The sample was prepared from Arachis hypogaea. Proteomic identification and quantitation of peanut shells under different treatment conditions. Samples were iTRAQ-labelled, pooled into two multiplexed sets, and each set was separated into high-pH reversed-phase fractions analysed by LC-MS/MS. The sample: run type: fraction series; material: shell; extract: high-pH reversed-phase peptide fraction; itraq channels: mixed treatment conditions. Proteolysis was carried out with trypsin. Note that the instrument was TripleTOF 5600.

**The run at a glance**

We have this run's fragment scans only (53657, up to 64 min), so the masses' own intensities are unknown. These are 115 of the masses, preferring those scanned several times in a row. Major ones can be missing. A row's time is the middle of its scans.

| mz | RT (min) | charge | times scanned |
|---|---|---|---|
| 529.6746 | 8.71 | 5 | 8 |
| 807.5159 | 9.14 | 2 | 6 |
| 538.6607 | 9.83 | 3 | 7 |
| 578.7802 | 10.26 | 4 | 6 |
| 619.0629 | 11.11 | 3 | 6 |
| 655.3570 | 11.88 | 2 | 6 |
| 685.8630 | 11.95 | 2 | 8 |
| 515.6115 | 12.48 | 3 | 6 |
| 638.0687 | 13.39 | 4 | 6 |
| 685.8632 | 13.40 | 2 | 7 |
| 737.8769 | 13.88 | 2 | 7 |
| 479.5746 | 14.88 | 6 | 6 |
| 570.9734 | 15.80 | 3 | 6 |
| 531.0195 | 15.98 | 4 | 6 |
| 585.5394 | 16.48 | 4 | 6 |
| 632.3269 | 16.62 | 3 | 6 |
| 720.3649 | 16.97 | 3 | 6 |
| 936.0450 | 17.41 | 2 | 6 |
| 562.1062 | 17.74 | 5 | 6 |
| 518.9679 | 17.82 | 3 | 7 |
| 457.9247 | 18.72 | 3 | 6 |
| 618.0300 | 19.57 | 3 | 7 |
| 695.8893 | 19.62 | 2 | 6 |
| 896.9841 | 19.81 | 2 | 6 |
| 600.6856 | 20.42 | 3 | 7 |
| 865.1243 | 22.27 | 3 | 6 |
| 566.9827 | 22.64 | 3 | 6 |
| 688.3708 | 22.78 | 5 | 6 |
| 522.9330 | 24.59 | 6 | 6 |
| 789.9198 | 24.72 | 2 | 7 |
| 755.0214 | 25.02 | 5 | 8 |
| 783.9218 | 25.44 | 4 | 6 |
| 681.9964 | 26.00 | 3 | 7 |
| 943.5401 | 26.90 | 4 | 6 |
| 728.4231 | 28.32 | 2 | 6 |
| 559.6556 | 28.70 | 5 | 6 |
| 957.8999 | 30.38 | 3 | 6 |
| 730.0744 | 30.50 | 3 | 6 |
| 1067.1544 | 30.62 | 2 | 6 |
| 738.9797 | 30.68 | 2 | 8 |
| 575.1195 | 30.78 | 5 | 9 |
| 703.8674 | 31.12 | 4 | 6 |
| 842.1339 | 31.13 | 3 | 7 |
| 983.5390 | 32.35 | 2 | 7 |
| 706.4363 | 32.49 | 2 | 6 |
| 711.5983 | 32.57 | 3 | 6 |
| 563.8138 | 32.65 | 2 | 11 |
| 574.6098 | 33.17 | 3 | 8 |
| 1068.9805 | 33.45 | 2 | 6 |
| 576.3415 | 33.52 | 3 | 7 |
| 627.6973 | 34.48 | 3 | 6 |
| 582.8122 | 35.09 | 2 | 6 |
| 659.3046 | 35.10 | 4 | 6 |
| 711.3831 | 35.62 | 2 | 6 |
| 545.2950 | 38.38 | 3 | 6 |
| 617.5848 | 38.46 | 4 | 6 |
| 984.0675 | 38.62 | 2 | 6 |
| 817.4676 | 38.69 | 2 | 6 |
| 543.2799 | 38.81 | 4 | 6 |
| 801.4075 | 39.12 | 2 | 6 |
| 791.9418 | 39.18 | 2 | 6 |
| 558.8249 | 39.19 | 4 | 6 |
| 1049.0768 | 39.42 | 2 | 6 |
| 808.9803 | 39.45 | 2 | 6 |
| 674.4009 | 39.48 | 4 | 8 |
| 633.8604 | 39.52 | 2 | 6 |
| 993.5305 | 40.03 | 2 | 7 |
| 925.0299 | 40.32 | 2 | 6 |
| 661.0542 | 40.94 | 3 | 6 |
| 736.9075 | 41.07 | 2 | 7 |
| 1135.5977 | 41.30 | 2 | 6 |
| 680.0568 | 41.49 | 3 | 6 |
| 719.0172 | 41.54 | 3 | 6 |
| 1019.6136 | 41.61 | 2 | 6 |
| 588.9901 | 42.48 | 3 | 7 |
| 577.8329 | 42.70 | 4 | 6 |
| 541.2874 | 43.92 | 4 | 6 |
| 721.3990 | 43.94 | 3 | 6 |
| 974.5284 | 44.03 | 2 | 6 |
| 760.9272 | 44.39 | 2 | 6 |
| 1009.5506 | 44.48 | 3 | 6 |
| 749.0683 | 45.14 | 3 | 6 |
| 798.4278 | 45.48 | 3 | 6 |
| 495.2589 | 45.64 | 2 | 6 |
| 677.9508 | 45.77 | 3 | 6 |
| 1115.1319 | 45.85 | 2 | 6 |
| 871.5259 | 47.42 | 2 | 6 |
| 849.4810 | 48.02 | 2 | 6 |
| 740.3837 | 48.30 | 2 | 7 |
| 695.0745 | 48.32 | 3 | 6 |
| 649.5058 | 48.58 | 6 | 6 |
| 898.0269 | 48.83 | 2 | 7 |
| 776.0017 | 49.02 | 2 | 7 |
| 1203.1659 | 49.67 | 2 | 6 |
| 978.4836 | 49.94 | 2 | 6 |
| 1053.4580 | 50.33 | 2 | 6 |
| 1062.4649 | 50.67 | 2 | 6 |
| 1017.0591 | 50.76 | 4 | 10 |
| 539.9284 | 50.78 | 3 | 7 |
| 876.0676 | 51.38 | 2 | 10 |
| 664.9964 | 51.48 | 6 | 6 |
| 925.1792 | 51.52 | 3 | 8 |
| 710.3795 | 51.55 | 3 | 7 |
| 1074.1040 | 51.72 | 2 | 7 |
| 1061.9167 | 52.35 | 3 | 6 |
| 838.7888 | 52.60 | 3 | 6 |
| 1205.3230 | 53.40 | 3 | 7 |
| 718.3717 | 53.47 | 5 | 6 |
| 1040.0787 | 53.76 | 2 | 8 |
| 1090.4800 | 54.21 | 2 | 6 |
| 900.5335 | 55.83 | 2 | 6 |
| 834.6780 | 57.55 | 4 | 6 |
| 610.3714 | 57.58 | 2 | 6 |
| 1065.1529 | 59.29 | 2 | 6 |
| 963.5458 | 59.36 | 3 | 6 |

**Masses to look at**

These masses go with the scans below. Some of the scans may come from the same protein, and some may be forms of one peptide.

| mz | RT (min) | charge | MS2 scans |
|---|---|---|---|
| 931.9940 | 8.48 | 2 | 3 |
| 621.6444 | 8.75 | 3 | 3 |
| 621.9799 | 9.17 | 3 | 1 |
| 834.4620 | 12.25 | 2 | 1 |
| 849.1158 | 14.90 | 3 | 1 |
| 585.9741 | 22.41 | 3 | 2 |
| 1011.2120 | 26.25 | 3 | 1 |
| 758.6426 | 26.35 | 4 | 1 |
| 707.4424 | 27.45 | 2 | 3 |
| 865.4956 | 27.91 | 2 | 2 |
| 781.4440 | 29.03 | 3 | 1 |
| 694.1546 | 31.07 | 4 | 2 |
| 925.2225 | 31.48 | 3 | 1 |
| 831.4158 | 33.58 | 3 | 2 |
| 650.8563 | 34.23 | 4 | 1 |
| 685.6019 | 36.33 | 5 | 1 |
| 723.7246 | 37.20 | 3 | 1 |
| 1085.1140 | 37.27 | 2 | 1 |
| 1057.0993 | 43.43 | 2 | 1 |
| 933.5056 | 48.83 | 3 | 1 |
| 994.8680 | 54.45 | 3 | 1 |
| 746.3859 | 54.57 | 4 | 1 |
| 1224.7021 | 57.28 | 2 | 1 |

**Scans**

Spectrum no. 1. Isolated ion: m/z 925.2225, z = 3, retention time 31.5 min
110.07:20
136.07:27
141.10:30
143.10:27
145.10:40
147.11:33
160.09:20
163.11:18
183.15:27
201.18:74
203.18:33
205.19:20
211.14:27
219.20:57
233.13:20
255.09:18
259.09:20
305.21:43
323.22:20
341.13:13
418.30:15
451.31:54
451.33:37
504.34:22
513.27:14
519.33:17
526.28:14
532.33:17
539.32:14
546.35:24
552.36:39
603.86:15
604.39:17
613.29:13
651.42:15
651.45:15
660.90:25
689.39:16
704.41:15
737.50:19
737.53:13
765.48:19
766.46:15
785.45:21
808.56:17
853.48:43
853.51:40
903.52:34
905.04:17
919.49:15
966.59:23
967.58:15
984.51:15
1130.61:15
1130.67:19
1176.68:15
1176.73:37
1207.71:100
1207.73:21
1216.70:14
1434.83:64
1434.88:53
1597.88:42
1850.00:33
Identified fragments:
  451.31 y1 +K[iTRAQ8plex]
  552.36 y2 +T
  651.42 y3 +V
  766.46 y4 +D
  853.48 y5 +S
  966.59 y6 +I
  1176.73 y8 +PL
  737.50 b1 +[iTRAQ8plex]-K[iTRAQ8plex]
  808.56 b2 +A
  1207.73 b7
  660.90 b8²⁺ +L
  1434.88 b9 +N
  1597.88 b10 +Y
  526.28 internal PLISD
  136.07 immonium Y
  305.21 whole tag
Rank 1: [iTRAQ8plex]-K[iTRAQ8plex]AGGLGDLNYPLISDVTK[iTRAQ8plex] [firm, 99%]
From: thioredoxin-dependent peroxiredoxin (Ahy_A02g005667, A0A445E7Y2)

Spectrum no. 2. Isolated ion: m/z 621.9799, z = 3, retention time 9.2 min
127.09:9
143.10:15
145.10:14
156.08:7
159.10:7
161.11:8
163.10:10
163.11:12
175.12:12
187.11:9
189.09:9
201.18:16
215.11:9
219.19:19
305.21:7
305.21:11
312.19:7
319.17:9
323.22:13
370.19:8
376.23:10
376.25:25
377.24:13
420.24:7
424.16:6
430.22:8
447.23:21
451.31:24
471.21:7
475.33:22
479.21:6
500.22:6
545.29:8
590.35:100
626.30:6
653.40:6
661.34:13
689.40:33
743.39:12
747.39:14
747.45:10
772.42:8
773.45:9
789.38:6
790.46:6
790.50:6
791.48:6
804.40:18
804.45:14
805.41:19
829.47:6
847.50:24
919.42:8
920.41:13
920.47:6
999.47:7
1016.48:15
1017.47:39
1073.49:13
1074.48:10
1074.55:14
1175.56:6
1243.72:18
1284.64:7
Identified fragments:
  175.12 y1 +R
  319.17 y3 +GS
  447.23 y4 +Q
  804.40 y8
  919.42 y9 +D
  1016.48 y10 +P
  1073.49 y11 +G
  376.25 b1 +[iTRAQ8plex]-A
  475.33 b2 +V
  590.35 b3 +D
  689.40 b4 +V
  790.46 b5 +T
  847.50 b6 +G
  500.22 y10-NH3²⁺
  829.47 b6-H2O
  805.41 y8 M+1
Rank 1: [iTRAQ8plex]-AVDVTGPDGSNVQGSR picked at isotope +1 [good, 90%]
From: Uncharacterized protein (Ahy_B03g067931, A0A445A8H5)

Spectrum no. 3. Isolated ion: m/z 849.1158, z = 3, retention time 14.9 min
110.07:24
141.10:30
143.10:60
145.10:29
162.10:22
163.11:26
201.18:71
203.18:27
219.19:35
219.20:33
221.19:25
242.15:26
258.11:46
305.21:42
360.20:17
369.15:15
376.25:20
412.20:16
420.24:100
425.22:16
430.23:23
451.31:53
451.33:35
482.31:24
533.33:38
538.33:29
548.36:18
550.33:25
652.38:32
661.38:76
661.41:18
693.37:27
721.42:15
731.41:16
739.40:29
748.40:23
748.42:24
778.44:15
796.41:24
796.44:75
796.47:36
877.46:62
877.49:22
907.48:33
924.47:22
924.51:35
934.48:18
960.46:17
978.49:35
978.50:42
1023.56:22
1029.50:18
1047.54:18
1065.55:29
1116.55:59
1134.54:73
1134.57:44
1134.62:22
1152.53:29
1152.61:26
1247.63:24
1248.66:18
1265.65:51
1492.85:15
Identified fragments:
  451.31 y1 +K[iTRAQ8plex]
  652.38 y3 +NS
  796.44 y5 +GS
  924.51 y6 +Q
  1023.56 y7 +V
  1152.61 y8 +E
  420.24 b1 +[iTRAQ8plex]-D
  533.33 b2 +L
  661.38 b3 +Q
  748.42 b4 +S
  877.46 b5 +E
  978.50 b6 +T
  1065.55 b7 +S
  1265.65 b9 +SI
  721.42 y4-H2O
  778.44 y5-H2O
  907.48 y6-NH3
  1134.62 y8-H2O
  934.48 y15-NH3²⁺
  1047.54 b7-H2O
  1134.57 b8-H2O
  1247.63 b9-H2O
  242.15 internal LQ
  305.21 whole tag
Rank 1: [iTRAQ8plex]-DLQSETSSIQEVQGSNSK[iTRAQ8plex] [firm, 99%]
From: Uncharacterized protein (Ahy_A07g033590, A0A445C9R9)

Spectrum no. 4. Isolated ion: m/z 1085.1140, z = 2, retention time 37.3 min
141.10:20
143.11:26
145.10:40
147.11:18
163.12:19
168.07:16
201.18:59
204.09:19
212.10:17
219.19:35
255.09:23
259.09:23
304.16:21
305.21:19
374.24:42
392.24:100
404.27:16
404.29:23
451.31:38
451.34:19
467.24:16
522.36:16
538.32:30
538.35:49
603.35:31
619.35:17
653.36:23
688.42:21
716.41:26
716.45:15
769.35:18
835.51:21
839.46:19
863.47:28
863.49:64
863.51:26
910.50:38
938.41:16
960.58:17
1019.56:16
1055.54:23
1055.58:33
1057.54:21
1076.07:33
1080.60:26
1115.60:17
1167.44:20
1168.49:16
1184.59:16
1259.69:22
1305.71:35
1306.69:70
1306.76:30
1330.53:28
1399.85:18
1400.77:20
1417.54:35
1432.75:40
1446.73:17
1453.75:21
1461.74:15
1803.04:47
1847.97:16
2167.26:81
Identified fragments:
  538.35 y2 +SK[iTRAQ8plex]
  839.46 y4 +WD
  910.50 y5 +A
  1080.60 y7 +GL
  1306.69 y9 +PE
  1453.75 y10 +F
  392.24 b1 +[iTRAQ8plex]-S
  603.35 b3 +PN
  716.41 b4 +L
  863.49 b5 +F
  1259.69 b9
  688.42 a4
  1076.07 precursor-H2O²⁺
Rank 1: [iTRAQ8plex]-SPNLFPEGLAWDSK[iTRAQ8plex] [firm, 99%]
From: RNase H type-1 domain-containing protein (Ahy_A10g047139, A0A445B1N1)

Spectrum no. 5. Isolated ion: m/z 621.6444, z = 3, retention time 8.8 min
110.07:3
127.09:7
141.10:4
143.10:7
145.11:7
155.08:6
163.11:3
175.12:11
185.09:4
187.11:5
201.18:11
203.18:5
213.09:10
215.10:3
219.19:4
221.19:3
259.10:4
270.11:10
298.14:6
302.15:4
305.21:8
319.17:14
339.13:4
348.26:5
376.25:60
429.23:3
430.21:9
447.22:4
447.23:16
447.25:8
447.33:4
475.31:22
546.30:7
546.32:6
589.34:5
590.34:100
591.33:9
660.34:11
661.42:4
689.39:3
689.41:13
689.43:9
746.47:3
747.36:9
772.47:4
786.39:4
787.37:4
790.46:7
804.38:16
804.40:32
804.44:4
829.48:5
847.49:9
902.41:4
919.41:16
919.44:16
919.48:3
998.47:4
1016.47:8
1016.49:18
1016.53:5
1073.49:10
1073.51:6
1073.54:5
Identified fragments:
  175.12 y1 +R
  319.17 y3 +GS
  447.23 y4 +Q
  546.30 y5 +V
  660.34 y6 +N
  747.36 y7 +S
  804.40 y8 +G
  919.41 y9 +D
  1016.47 y10 +P
  1073.49 y11 +G
  376.25 b1 +[iTRAQ8plex]-A
  475.31 b2 +V
  590.34 b3 +D
  689.41 b4 +V
  790.46 b5 +T
  847.49 b6 +G
  302.15 y3-NH3
  429.23 y4-H2O
  430.21 y4-NH3
  786.39 y8-H2O
  787.37 y8-NH3
  998.47 y10-H2O
  829.48 b6-H2O
  348.26 a1
  447.33 a2
  127.09 internal GP-CO
  155.08 internal GP
  185.09 internal PD-CO
  213.09 internal PD
  259.10 internal GSN
  270.11 internal GPD
  305.21 whole tag
Rank 1: [iTRAQ8plex]-AVDVTGPDGSNVQGSR [firm, 99%]
From: Uncharacterized protein (Ahy_B03g067931, A0A445A8H5)

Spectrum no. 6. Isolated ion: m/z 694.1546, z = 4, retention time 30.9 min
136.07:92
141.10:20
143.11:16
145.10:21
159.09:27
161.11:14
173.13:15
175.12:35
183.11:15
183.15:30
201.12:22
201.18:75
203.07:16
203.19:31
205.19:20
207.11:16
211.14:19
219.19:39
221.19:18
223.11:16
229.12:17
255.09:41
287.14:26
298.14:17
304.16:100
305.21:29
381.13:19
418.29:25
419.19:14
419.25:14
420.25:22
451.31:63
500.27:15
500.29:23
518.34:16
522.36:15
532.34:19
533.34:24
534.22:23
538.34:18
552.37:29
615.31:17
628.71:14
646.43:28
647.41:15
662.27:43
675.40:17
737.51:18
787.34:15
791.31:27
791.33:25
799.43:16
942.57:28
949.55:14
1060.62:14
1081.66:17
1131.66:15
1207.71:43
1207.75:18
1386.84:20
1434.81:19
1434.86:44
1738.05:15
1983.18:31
Same neutral mass as scan 1, in a different charge state. The peaks in common include that scan's b1, b9, y1 and y2.
Identified fragments:
  451.31 y1 +K[iTRAQ8plex]
  552.37 y2 +T
  737.51 b1 +[iTRAQ8plex]-K[iTRAQ8plex]
  518.34 b5²⁺
  1207.71 b7 +GD
  1434.86 b9 +LN
  949.55 y6-NH3
  538.34 b6-NH3²⁺
  136.07 immonium Y
Rank 1: [iTRAQ8plex]-K[iTRAQ8plex]AGGLGDLNYPLISDVTK[iTRAQ8plex] [good, 90%]
From: thioredoxin-dependent peroxiredoxin (Ahy_A02g005667, A0A445E7Y2)

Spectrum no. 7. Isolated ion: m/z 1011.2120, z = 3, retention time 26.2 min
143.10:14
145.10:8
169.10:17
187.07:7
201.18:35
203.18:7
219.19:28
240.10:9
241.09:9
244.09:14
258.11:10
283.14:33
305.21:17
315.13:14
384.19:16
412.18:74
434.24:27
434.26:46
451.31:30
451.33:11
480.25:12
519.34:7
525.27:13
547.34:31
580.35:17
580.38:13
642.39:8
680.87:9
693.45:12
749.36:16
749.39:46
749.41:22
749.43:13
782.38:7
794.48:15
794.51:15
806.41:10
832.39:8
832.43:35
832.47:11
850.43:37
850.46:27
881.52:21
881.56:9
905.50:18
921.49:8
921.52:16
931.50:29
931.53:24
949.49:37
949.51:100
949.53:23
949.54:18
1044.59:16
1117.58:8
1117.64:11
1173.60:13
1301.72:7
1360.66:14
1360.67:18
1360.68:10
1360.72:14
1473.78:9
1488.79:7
Identified fragments:
  580.35 y2 +EK[iTRAQ8plex]
  693.45 y3 +L
  794.51 y4 +T
  881.52 y5 +S
  1044.59 y6 +Y
  547.34 b2 +[iTRAQ8plex]-EI
  749.39 b4 +SD
  850.46 b5 +T
  949.51 b6 +V
  1360.68 b10
  1473.78 b11 +I
  949.49 y14-NH3²⁺
  832.43 b5-H2O
  931.50 b6-H2O
  519.34 a2
  921.52 a6
  240.10 internal AGE-H2O
  258.11 internal AGE
  283.14 internal PAN
  315.13 internal ANE
  305.21 whole tag
Rank 1: [iTRAQ8plex]-EISDTVPANEIAGEQEYSTLEK[iTRAQ8plex] [firm, 99%]
From: NADP-dependent oxidoreductase domain-containing protein (Ahy_B09g100165, A0A444XW20)

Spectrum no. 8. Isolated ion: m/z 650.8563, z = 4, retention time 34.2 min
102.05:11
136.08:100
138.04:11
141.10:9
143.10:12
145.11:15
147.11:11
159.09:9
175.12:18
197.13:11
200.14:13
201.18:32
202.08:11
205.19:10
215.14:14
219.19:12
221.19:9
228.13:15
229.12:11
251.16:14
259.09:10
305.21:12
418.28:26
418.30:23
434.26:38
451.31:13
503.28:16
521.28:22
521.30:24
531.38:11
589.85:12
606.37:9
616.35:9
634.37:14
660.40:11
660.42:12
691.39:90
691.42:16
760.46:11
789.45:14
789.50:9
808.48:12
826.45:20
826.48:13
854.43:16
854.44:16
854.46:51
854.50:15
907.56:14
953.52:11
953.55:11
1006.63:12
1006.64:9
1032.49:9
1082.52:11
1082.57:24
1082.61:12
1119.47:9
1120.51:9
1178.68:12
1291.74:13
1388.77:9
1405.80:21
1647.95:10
Identified fragments:
  175.12 y1 +R
  808.48 y4 +SNK[iTRAQ8plex]
  907.56 y5 +V
  1006.63 y6 +V
  1178.68 y8 +GD
  589.85 y8²⁺
  1291.74 y9 +L
  1405.80 y10 +N
  1647.95 y12 +EI
  434.26 b1 +[iTRAQ8plex]-E
  521.30 b2 +S
  634.37 b3 +L
  691.39 b4 +G
  854.46 b5 +Y
  953.52 b6 +V
  1082.57 b7 +E
  1388.77 y10-NH3
  503.28 b2-H2O
  606.37 a3
  200.14 internal IN-CO
  202.08 internal SN
  228.13 internal IN
  229.12 internal VE
  102.05 immonium E
  136.08 immonium Y
Rank 1: [iTRAQ8plex]-ESLGYVEINLGDVVSNK[iTRAQ8plex]R [firm, 99%]
From: Synaptotagmin (Ahy_A03g016421, A0A445E374)

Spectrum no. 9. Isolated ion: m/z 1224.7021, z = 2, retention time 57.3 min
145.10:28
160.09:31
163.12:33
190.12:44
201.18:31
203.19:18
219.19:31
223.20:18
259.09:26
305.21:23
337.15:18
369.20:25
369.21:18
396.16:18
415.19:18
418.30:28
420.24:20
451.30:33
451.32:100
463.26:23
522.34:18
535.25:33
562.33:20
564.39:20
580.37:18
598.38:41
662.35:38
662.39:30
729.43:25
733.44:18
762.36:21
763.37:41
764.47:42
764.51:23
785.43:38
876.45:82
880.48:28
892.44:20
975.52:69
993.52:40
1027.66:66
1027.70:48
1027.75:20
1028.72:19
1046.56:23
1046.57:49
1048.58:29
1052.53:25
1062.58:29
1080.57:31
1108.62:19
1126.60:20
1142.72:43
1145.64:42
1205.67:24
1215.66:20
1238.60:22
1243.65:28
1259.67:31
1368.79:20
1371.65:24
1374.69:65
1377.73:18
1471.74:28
Identified fragments:
  451.32 y1 +K[iTRAQ8plex]
  764.47 y4 +AIE
  1368.79 y9
  418.30 b1 +[iTRAQ8plex]-L
  880.48 b5
  1080.57 b7 +SL
  1243.65 b8 +Y
  1062.58 b7-H2O
  1215.66 precursor-H2O²⁺
  305.21 whole tag
Rank 1: [iTRAQ8plex]-LEDAFSLYEQAIAIEK[iTRAQ8plex] [good, 90%]
From: Suppressor of forked domain-containing protein (Ahy_A06g027801, A0A445CPT5)

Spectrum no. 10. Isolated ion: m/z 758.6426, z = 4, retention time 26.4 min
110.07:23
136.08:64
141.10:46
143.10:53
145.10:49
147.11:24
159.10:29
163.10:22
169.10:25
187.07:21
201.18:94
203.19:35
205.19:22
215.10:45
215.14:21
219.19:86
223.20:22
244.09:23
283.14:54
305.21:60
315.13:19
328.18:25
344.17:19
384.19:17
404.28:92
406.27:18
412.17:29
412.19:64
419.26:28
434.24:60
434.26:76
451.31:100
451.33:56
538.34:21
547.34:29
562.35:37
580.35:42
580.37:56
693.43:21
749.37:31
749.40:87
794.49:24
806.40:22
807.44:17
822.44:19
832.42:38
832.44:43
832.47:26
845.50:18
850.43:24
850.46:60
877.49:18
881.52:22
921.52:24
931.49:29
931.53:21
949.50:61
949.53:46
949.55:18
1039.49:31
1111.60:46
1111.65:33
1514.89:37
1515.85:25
The same neutral mass as scan 7, at another charge and at about the same time. Recurring here: scan 7's b2, b4, b5, b6, y2, y4 and y5.
Identified fragments:
  451.31 y1 +K[iTRAQ8plex]
  580.37 y2 +E
  794.49 y4 +TL
  881.52 y5 +S
  434.26 b1 +[iTRAQ8plex]-E
  547.34 b2 +I
  749.40 b4 +SD
  850.46 b5 +T
  949.50 b6 +V
  562.35 y2-H2O
  832.44 b5-H2O
  931.49 b6-H2O
  406.27 a1
  921.52 a6
  283.14 internal PAN
  136.08 immonium Y
  305.21 whole tag
Rank 1: [iTRAQ8plex]-EISDTVPANEIAGEQEYSTLEK[iTRAQ8plex] [good, 90%]
From: NADP-dependent oxidoreductase domain-containing protein (Ahy_B09g100165, A0A444XW20)

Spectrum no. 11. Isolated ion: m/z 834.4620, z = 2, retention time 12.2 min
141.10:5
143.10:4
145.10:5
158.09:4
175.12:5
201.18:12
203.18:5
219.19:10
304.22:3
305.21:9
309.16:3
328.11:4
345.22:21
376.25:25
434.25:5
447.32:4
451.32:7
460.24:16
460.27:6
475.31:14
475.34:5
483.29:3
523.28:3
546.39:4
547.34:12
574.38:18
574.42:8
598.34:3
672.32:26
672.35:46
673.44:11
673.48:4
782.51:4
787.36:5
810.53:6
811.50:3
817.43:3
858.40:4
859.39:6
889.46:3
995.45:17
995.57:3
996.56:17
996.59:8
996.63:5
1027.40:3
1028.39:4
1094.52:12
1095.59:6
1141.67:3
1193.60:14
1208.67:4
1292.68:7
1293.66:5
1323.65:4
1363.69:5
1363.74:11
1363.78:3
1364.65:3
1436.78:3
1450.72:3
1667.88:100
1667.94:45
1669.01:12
Identified fragments:
  175.12 y1 +R
  345.22 y3 +LG
  460.24 y4 +D
  672.32 y6 +PD
  787.36 y7 +D
  858.40 y8 +A
  995.45 y9 +H
  1094.52 y10 +V
  1193.60 y11 +V
  1292.68 y12 +V
  376.25 b1 +[iTRAQ8plex]-A
  475.31 b2 +V
  574.38 b3 +V
  673.44 b4 +V
  996.56 b7 +HAD
  1208.67 b9 +PD
  1436.78 b11 +DL
  158.09 y1-NH3
  447.32 a2
  546.39 a3
  1667.88 precursor
  328.11 internal DPD
  305.21 whole tag
Rank 1: [iTRAQ8plex]-AVVVHADPDDLGR [firm, 99%]
From: Superoxide dismutase [Cu-Zn] (Ahy_B10g106154, A0A444XAB7)

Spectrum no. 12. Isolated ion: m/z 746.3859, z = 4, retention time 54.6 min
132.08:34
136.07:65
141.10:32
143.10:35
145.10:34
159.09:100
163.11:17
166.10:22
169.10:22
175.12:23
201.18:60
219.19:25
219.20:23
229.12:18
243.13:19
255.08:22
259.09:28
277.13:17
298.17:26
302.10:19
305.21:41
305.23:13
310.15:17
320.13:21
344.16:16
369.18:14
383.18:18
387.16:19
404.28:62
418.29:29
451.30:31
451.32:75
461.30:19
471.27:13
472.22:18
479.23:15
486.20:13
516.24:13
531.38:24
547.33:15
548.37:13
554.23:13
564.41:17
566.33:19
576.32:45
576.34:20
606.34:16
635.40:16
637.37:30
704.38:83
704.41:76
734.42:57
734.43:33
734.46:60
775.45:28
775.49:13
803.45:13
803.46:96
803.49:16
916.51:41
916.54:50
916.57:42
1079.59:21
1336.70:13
Identified fragments:
  451.32 y1 +K[iTRAQ8plex]
  637.37 y3 +AD
  734.43 y4 +P
  404.28 b1 +[iTRAQ8plex]-V
  461.30 b2 +G
  576.34 b3 +D
  704.38 b4 +Q
  803.46 b5 +V
  916.54 b6 +L
  1079.59 b7 +Y
  1336.70 b10-H2O
  320.13 internal FGD
  136.07 immonium Y
  159.09 immonium W
  305.21 whole tag
Rank 1: [iTRAQ8plex]-VGDQVLYTSSFFGDELWPADK[iTRAQ8plex] [firm, 99%]
From: Rubredoxin-like domain-containing protein (Ahy_B05g078772, A0A444Z7Y5)

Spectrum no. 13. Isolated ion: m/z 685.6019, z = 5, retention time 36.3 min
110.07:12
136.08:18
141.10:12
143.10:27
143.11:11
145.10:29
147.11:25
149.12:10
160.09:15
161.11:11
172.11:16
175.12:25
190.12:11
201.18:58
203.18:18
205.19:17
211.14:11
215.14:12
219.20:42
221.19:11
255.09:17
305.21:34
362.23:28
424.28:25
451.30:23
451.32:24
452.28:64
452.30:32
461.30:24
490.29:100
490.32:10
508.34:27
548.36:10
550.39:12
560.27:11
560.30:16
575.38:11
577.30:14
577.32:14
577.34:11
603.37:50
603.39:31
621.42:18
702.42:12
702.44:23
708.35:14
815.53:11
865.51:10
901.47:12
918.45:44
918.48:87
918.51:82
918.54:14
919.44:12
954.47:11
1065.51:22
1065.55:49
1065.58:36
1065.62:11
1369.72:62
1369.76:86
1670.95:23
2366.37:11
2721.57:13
Identified fragments:
  451.32 y1 +K[iTRAQ8plex]
  508.34 y2 +G
  621.42 y3 +I
  865.51 y5 +ED
  1670.95 y9
  362.23 b1 +[iTRAQ8plex]-G
  490.29 b2 +Q
  603.37 b3 +I
  702.44 b4 +V
  815.53 b5 +L
  575.38 a3
  136.08 immonium Y
  305.21 whole tag
Rank 1: [iTRAQ8plex]-GQIVLELTYK[iTRAQ8plex]PFK[iTRAQ8plex]EEDIGK[iTRAQ8plex] [firm, 99%]
From: Synaptotagmin (Ahy_A03g016421, A0A445E374)

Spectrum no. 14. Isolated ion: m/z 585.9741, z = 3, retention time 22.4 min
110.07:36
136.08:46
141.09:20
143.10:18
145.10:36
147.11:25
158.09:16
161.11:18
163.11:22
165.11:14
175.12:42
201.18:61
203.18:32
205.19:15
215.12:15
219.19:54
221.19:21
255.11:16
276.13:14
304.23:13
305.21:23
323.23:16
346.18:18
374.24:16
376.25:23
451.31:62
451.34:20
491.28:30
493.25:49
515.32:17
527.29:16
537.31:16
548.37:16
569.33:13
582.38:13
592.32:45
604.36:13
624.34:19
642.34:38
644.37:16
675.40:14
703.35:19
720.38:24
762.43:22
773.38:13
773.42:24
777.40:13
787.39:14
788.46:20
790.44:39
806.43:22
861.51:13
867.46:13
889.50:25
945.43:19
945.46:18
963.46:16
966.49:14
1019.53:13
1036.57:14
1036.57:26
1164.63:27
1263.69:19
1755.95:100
Identified fragments:
  175.12 y1 +R
  346.18 y3 +GN
  493.25 y4 +F
  592.32 y5 +V
  720.38 y6 +Q
  867.46 y7 +F
  376.25 b1 +[iTRAQ8plex]-A
  790.44 b4 +REE
  889.50 b5 +V
  1036.57 b6 +F
  1164.63 b7 +Q
  1263.69 b8 +V
  158.09 y1-NH3
  703.35 y6-NH3
  515.32 b2-NH3
  644.37 b3-NH3
  773.42 b4-NH3
  1019.53 b6-NH3
  861.51 a5
  1755.95 precursor
  305.21 whole tag
Rank 1: [iTRAQ8plex]-AREEVFQVFGNR [firm, 99%]
From: Cytochrome P450 (Ahy_A04g018524, A0A445DDY2)

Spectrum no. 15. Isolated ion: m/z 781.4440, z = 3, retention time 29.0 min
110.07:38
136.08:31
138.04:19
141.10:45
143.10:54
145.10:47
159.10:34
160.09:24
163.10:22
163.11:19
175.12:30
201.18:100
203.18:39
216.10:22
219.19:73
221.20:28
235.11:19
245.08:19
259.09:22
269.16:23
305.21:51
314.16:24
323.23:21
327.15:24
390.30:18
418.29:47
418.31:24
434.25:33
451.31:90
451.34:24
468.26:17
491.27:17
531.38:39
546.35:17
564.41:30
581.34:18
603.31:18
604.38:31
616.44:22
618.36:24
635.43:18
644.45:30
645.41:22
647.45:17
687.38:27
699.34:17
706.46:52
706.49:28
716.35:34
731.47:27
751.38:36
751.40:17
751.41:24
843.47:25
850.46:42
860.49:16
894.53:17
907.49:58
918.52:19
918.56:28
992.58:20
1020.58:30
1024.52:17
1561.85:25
Identified fragments:
  451.31 y1 +K[iTRAQ8plex]
  564.41 y2 +L
  635.43 y3 +A
  706.49 y4 +A
  618.36 y10²⁺
  434.25 b1 +[iTRAQ8plex]-E
  491.27 b2 +G
  751.40 b4 +LM[Oxidation]
  850.46 b5 +V
  907.49 b6 +G
  1020.58 b7 +I
  992.58 a7
Rank 1: [iTRAQ8plex]-EGLM[Oxidation]VGISSGANTVAALK[iTRAQ8plex] [firm, 99%]
From: Cysteine synthase (Ahy_B02g057294, A0A445ABL5)

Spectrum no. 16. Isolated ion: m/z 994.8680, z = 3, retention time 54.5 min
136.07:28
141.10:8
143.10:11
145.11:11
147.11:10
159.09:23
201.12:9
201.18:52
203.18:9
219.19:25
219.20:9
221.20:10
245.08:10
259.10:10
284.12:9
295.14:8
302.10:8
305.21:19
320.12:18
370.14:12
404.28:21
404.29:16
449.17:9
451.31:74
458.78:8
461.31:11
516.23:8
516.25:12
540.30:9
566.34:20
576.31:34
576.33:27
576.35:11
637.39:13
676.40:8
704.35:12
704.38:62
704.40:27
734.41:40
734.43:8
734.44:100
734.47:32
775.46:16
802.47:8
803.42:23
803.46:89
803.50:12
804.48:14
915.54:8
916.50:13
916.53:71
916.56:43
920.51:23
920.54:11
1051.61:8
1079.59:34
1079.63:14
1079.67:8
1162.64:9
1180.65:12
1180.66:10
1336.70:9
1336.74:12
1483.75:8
Same neutral mass as scan 12, in a different charge state and at about the same time. Recurring here: that scan's b2, b3, b4, b5, b6, b7, y1 and y4.
Identified fragments:
  451.31 y1 +K[iTRAQ8plex]
  566.34 y2 +D
  637.39 y3 +A
  734.44 y4 +P
  920.51 y5 +W
  1162.64 y7 +EL
  404.28 b1 +[iTRAQ8plex]-V
  461.31 b2 +G
  576.33 b3 +D
  704.38 b4 +Q
  803.46 b5 +V
  916.53 b6 +L
  1079.59 b7 +Y
  1180.65 b8 +T
  1336.70 b10-H2O
  1483.75 b11-H2O
  775.46 a5
  245.08 internal DE
  284.12 internal PAD
  295.14 internal FF
  302.10 internal GDE
  320.12 internal FGD
  449.17 internal FGDE
  136.07 immonium Y
  159.09 immonium W
  305.21 whole tag
Rank 1: [iTRAQ8plex]-VGDQVLYTSSFFGDELWPADK[iTRAQ8plex] [firm, 99%]
From: Rubredoxin-like domain-containing protein (Ahy_B05g078772, A0A444Z7Y5)

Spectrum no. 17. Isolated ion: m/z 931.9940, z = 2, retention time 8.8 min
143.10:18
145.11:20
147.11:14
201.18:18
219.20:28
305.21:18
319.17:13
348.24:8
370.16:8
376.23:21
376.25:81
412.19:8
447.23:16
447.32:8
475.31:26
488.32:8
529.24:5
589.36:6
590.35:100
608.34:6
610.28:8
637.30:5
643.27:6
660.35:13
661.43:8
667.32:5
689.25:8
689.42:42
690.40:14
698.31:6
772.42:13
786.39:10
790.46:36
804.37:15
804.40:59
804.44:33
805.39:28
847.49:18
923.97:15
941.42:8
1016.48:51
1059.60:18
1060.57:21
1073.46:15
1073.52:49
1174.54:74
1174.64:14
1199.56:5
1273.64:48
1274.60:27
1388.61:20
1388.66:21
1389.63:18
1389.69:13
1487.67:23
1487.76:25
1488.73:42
The same neutral mass as scan 5, in a different charge state and at about the same time. The peaks in common include scan 5's b4, b5, b6, y3, y4, y6, y8 and y10.
Identified fragments:
  319.17 y3 +GSR
  447.23 y4 +Q
  660.35 y6 +NV
  804.40 y8 +GS
  1016.48 y10 +PD
  1073.52 y11 +G
  1174.54 y12 +T
  1273.64 y13 +V
  637.30 y13²⁺
  1388.66 y14 +D
  376.25 b1 +[iTRAQ8plex]-A
  475.31 b2 +V
  590.35 b3 +D
  689.42 b4 +V
  790.46 b5 +T
  847.49 b6 +G
  786.39 y8-H2O
  447.32 a2
Rank 1: [iTRAQ8plex]-AVDVTGPDGSNVQGSR [firm, 99%]
From: Uncharacterized protein (Ahy_B03g067931, A0A445A8H5)

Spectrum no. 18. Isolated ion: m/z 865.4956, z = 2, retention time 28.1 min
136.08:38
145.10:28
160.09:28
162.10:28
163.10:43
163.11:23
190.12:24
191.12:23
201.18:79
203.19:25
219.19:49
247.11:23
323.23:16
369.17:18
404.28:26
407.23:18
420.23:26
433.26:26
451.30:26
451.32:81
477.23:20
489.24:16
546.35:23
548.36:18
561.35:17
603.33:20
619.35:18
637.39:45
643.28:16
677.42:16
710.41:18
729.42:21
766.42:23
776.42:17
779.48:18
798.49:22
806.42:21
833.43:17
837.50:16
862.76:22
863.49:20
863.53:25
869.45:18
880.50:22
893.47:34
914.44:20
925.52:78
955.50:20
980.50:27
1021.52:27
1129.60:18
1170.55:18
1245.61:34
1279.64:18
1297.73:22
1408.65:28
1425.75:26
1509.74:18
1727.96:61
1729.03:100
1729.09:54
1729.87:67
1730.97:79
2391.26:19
Identified fragments:
  451.32 y1 +K[iTRAQ8plex]
  637.39 y2 +W
  837.50 y4 +SL
  1297.73 y8
  433.26 b1 +[iTRAQ8plex]-Q
  546.35 b2 +L
  893.47 b5 +MTD
  980.50 b6 +S
  1279.64 b8 +LW
Rank 1: [iTRAQ8plex]-QLMTDSLWK[iTRAQ8plex] [firm, 99%]
From: J domain-containing protein (Ahy_B06g085851, A0A444YVX1)

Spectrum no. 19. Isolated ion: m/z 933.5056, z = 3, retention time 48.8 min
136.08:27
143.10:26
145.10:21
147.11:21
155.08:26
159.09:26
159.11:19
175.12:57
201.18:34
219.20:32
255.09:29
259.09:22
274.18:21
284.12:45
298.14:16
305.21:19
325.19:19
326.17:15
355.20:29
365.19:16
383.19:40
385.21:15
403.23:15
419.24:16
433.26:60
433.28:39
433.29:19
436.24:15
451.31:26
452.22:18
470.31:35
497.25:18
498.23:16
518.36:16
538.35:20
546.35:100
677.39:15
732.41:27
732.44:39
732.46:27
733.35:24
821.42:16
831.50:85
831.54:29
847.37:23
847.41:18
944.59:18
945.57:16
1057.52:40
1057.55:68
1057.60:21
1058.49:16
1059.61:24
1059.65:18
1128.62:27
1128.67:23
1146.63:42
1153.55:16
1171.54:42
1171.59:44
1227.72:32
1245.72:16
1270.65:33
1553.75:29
Identified fragments:
  175.12 y1 +R
  274.18 y2 +V
  403.23 y3 +E
  733.35 y6 +SNE
  847.37 y7 +N
  1057.52 y9 +PL
  1171.59 y10 +N
  1270.65 y11 +V
  1553.75 y14 +PGE
  546.35 b2 +[iTRAQ8plex]-QL
  732.44 b3 +W
  831.50 b4 +V
  944.59 b5 +L
  1059.61 b6 +D
  1146.63 b7 +S
  1245.72 b8 +V
  1153.55 y10-H2O
  1128.62 b7-H2O
  1227.72 b8-H2O
  518.36 a2
  155.08 internal PG
  259.09 internal EE
  284.12 internal PGE
  383.19 internal VPGE
  159.09 immonium W
  305.21 whole tag
Rank 1: [iTRAQ8plex]-QLWVLDSVPGEVNPLNSNEEVR [firm, 99%]
From: AB hydrolase-1 domain-containing protein (Ahy_B02g057539, A0A445AC63)

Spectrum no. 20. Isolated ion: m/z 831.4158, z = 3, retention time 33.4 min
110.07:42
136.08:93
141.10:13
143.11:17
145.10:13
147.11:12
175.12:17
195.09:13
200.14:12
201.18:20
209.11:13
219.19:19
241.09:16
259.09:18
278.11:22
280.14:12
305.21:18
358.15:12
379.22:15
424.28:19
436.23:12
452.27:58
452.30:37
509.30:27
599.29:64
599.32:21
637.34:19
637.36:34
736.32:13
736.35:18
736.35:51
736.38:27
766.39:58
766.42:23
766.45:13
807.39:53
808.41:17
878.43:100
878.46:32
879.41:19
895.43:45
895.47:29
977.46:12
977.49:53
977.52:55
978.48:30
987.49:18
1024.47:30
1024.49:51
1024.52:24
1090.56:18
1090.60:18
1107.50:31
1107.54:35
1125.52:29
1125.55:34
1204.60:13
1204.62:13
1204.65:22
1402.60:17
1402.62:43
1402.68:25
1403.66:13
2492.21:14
Identified fragments:
  175.12 y1 +R
  379.22 y3 +FG
  599.29 y5 +GY
  736.35 y6 +H
  807.39 y7 +A
  878.43 y8 +A
  977.49 y9 +V
  1090.56 y10 +I
  1204.62 y11 +N
  452.27 b1 +[iTRAQ8plex]-F
  509.30 b2 +G
  637.36 b3 +Q
  766.39 b4 +E
  895.43 b5 +E
  1024.49 b6 +E
  1125.55 b7 +T
  1402.62 b9 +YN
  1107.54 b7-H2O
  424.28 a1
  2492.21 precursor
  259.09 internal EE
  278.11 internal YN
  280.14 internal AAH
  358.15 internal HGY
  110.07 immonium H
  136.08 immonium Y
  305.21 whole tag
Rank 1: [iTRAQ8plex]-FGQEEETYNIVAAHGYFGR [firm, 99%]
From: Photosystem II protein D1 (psbA, A0A191UJ53)

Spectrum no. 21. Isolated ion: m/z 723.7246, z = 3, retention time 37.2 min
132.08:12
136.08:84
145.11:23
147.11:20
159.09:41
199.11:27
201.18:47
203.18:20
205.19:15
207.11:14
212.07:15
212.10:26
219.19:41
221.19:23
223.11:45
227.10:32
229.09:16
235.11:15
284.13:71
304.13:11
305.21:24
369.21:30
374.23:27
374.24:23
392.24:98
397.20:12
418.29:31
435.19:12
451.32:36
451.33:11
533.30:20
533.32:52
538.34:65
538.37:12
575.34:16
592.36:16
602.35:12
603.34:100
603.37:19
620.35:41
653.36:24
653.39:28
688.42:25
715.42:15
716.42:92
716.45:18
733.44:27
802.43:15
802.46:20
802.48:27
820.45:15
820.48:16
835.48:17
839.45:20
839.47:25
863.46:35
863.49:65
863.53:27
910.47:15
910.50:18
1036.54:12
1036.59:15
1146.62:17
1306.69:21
Same neutral mass as scan 4, in a different charge state and at about the same time. Recurring here: that scan's b1, b3, b4, b5, y2, y4, y5 and y9.
Identified fragments:
  451.32 y1 +K[iTRAQ8plex]
  538.34 y2 +S
  653.39 y3 +D
  839.45 y4 +W
  910.50 y5 +A
  1306.69 y9
  392.24 b1 +[iTRAQ8plex]-S
  603.34 b3 +PN
  716.42 b4 +L
  863.49 b5 +F
  1146.62 b8 +PEG
  575.34 a3
  159.09 immonium W
  305.21 whole tag
Rank 1: [iTRAQ8plex]-SPNLFPEGLAWDSK[iTRAQ8plex] [firm, 99%]
From: RNase H type-1 domain-containing protein (Ahy_A10g047139, A0A445B1N1)

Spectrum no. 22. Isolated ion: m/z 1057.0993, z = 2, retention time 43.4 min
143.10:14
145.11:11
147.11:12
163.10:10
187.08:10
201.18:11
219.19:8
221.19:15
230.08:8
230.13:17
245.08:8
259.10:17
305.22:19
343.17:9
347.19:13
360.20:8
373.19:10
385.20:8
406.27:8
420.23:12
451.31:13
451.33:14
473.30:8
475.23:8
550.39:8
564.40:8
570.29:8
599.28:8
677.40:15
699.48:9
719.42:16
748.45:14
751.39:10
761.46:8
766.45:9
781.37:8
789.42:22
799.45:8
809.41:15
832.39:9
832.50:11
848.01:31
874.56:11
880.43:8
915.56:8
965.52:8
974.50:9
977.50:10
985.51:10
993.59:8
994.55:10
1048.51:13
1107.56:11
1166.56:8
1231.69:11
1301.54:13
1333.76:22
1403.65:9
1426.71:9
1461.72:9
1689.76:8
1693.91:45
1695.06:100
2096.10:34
Identified fragments: none
Rank 1: unknown

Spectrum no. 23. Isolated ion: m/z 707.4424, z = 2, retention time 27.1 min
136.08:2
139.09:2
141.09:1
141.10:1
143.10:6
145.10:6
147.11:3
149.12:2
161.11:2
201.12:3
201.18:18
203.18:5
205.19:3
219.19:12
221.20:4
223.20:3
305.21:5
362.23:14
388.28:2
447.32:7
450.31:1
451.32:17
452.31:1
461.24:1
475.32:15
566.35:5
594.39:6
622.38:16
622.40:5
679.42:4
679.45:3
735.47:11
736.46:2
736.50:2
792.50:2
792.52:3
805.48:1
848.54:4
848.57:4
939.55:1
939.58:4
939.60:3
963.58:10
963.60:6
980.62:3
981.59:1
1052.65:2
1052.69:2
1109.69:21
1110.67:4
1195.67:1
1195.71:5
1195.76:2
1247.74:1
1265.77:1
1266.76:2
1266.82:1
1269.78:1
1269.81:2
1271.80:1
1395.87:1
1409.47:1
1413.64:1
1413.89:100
Identified fragments:
  451.32 y1 +K[iTRAQ8plex]
  566.35 y2 +D
  679.42 y3 +I
  792.52 y4 +I
  939.58 y5 +F
  1052.65 y6 +L
  362.23 b1 +[iTRAQ8plex]-G
  475.32 b2 +L
  622.38 b3 +F
  735.47 b4 +I
  848.57 b5 +I
  963.58 b6 +D
  447.32 a2
  594.39 a3
  1413.89 precursor
  305.21 whole tag
Rank 1: [iTRAQ8plex]-GLFIIDK[iTRAQ8plex] [good, 95%]
From: thioredoxin-dependent peroxiredoxin (Ahy_A02g005667, A0A445E7Y2)

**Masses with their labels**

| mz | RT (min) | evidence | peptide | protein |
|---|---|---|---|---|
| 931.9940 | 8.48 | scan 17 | [iTRAQ8plex]-AVDVTGPDGSNVQGSR | Uncharacterized protein (A0A445A8H5) |
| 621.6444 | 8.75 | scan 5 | [iTRAQ8plex]-AVDVTGPDGSNVQGSR | Uncharacterized protein (A0A445A8H5) |
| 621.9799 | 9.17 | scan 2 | [iTRAQ8plex]-AVDVTGPDGSNVQGSR picked at isotope +1 | Uncharacterized protein (A0A445A8H5) |
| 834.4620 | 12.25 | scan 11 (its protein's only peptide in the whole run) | [iTRAQ8plex]-AVVVHADPDDLGR | Superoxide dismutase [Cu-Zn] (A0A444XAB7) (rests on one peptide) |
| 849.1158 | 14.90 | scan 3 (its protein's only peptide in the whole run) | [iTRAQ8plex]-DLQSETSSIQEVQGSNSK[iTRAQ8plex] | Uncharacterized protein (A0A445C9R9) (rests on one peptide) |
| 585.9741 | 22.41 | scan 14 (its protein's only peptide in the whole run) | [iTRAQ8plex]-AREEVFQVFGNR | Cytochrome P450 (A0A445DDY2) (rests on one peptide) |
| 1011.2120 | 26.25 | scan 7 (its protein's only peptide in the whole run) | [iTRAQ8plex]-EISDTVPANEIAGEQEYSTLEK[iTRAQ8plex] | NADP-dependent oxidoreductase domain-containing protein (A0A444XW20) (rests on one peptide) |
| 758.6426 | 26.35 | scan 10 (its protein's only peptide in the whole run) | [iTRAQ8plex]-EISDTVPANEIAGEQEYSTLEK[iTRAQ8plex] | NADP-dependent oxidoreductase domain-containing protein (A0A444XW20) (rests on one peptide) |
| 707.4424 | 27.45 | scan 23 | [iTRAQ8plex]-GLFIIDK[iTRAQ8plex] | thioredoxin-dependent peroxiredoxin (A0A445E7Y2) |
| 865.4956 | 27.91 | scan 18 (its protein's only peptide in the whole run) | [iTRAQ8plex]-QLMTDSLWK[iTRAQ8plex] | J domain-containing protein (A0A444YVX1) (rests on one peptide) |
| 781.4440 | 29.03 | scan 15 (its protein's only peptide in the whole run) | [iTRAQ8plex]-EGLM[Oxidation]VGISSGANTVAALK[iTRAQ8plex] | Cysteine synthase (A0A445ABL5) (rests on one peptide) |
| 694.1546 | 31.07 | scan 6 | [iTRAQ8plex]-K[iTRAQ8plex]AGGLGDLNYPLISDVTK[iTRAQ8plex] | thioredoxin-dependent peroxiredoxin (A0A445E7Y2) |
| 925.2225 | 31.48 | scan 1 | [iTRAQ8plex]-K[iTRAQ8plex]AGGLGDLNYPLISDVTK[iTRAQ8plex] | thioredoxin-dependent peroxiredoxin (A0A445E7Y2) |
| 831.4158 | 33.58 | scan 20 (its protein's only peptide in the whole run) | [iTRAQ8plex]-FGQEEETYNIVAAHGYFGR | psbA (rests on one peptide) |
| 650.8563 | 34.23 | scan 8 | [iTRAQ8plex]-ESLGYVEINLGDVVSNK[iTRAQ8plex]R | Synaptotagmin (A0A445E374) |
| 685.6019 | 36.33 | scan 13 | [iTRAQ8plex]-GQIVLELTYK[iTRAQ8plex]PFK[iTRAQ8plex]EEDIGK[iTRAQ8plex] | Synaptotagmin (A0A445E374) |
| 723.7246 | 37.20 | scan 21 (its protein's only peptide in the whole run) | [iTRAQ8plex]-SPNLFPEGLAWDSK[iTRAQ8plex] | RNase H type-1 domain-containing protein (A0A445B1N1) (rests on one peptide) |
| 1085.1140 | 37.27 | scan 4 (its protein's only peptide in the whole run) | [iTRAQ8plex]-SPNLFPEGLAWDSK[iTRAQ8plex] | RNase H type-1 domain-containing protein (A0A445B1N1) (rests on one peptide) |
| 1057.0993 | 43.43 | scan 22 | unlabelled | - |
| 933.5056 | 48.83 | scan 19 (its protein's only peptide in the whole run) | [iTRAQ8plex]-QLWVLDSVPGEVNPLNSNEEVR | AB hydrolase-1 domain-containing protein (A0A445AC63) (rests on one peptide) |
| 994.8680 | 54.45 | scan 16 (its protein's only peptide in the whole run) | [iTRAQ8plex]-VGDQVLYTSSFFGDELWPADK[iTRAQ8plex] | Rubredoxin-like domain-containing protein (A0A444Z7Y5) (rests on one peptide) |
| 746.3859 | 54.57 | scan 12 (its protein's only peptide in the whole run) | [iTRAQ8plex]-VGDQVLYTSSFFGDELWPADK[iTRAQ8plex] | Rubredoxin-like domain-containing protein (A0A444Z7Y5) (rests on one peptide) |
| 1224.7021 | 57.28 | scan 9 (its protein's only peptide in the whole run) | [iTRAQ8plex]-LEDAFSLYEQAIAIEK[iTRAQ8plex] | Suppressor of forked domain-containing protein (A0A445CPT5) (rests on one peptide) |

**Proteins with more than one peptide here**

- Scans 1, 6 and 23: 2 peptides of thioredoxin-dependent peroxiredoxin (Ahy_A02g005667, A0A445E7Y2). These scans cover residues 162-179 and 198-204 of its 268 residues.
- Scans 8 and 13: 2 peptides of Synaptotagmin (Ahy_A03g016421, A0A445E374). These scans cover residues 380-398 and 496-513 of its 537 residues.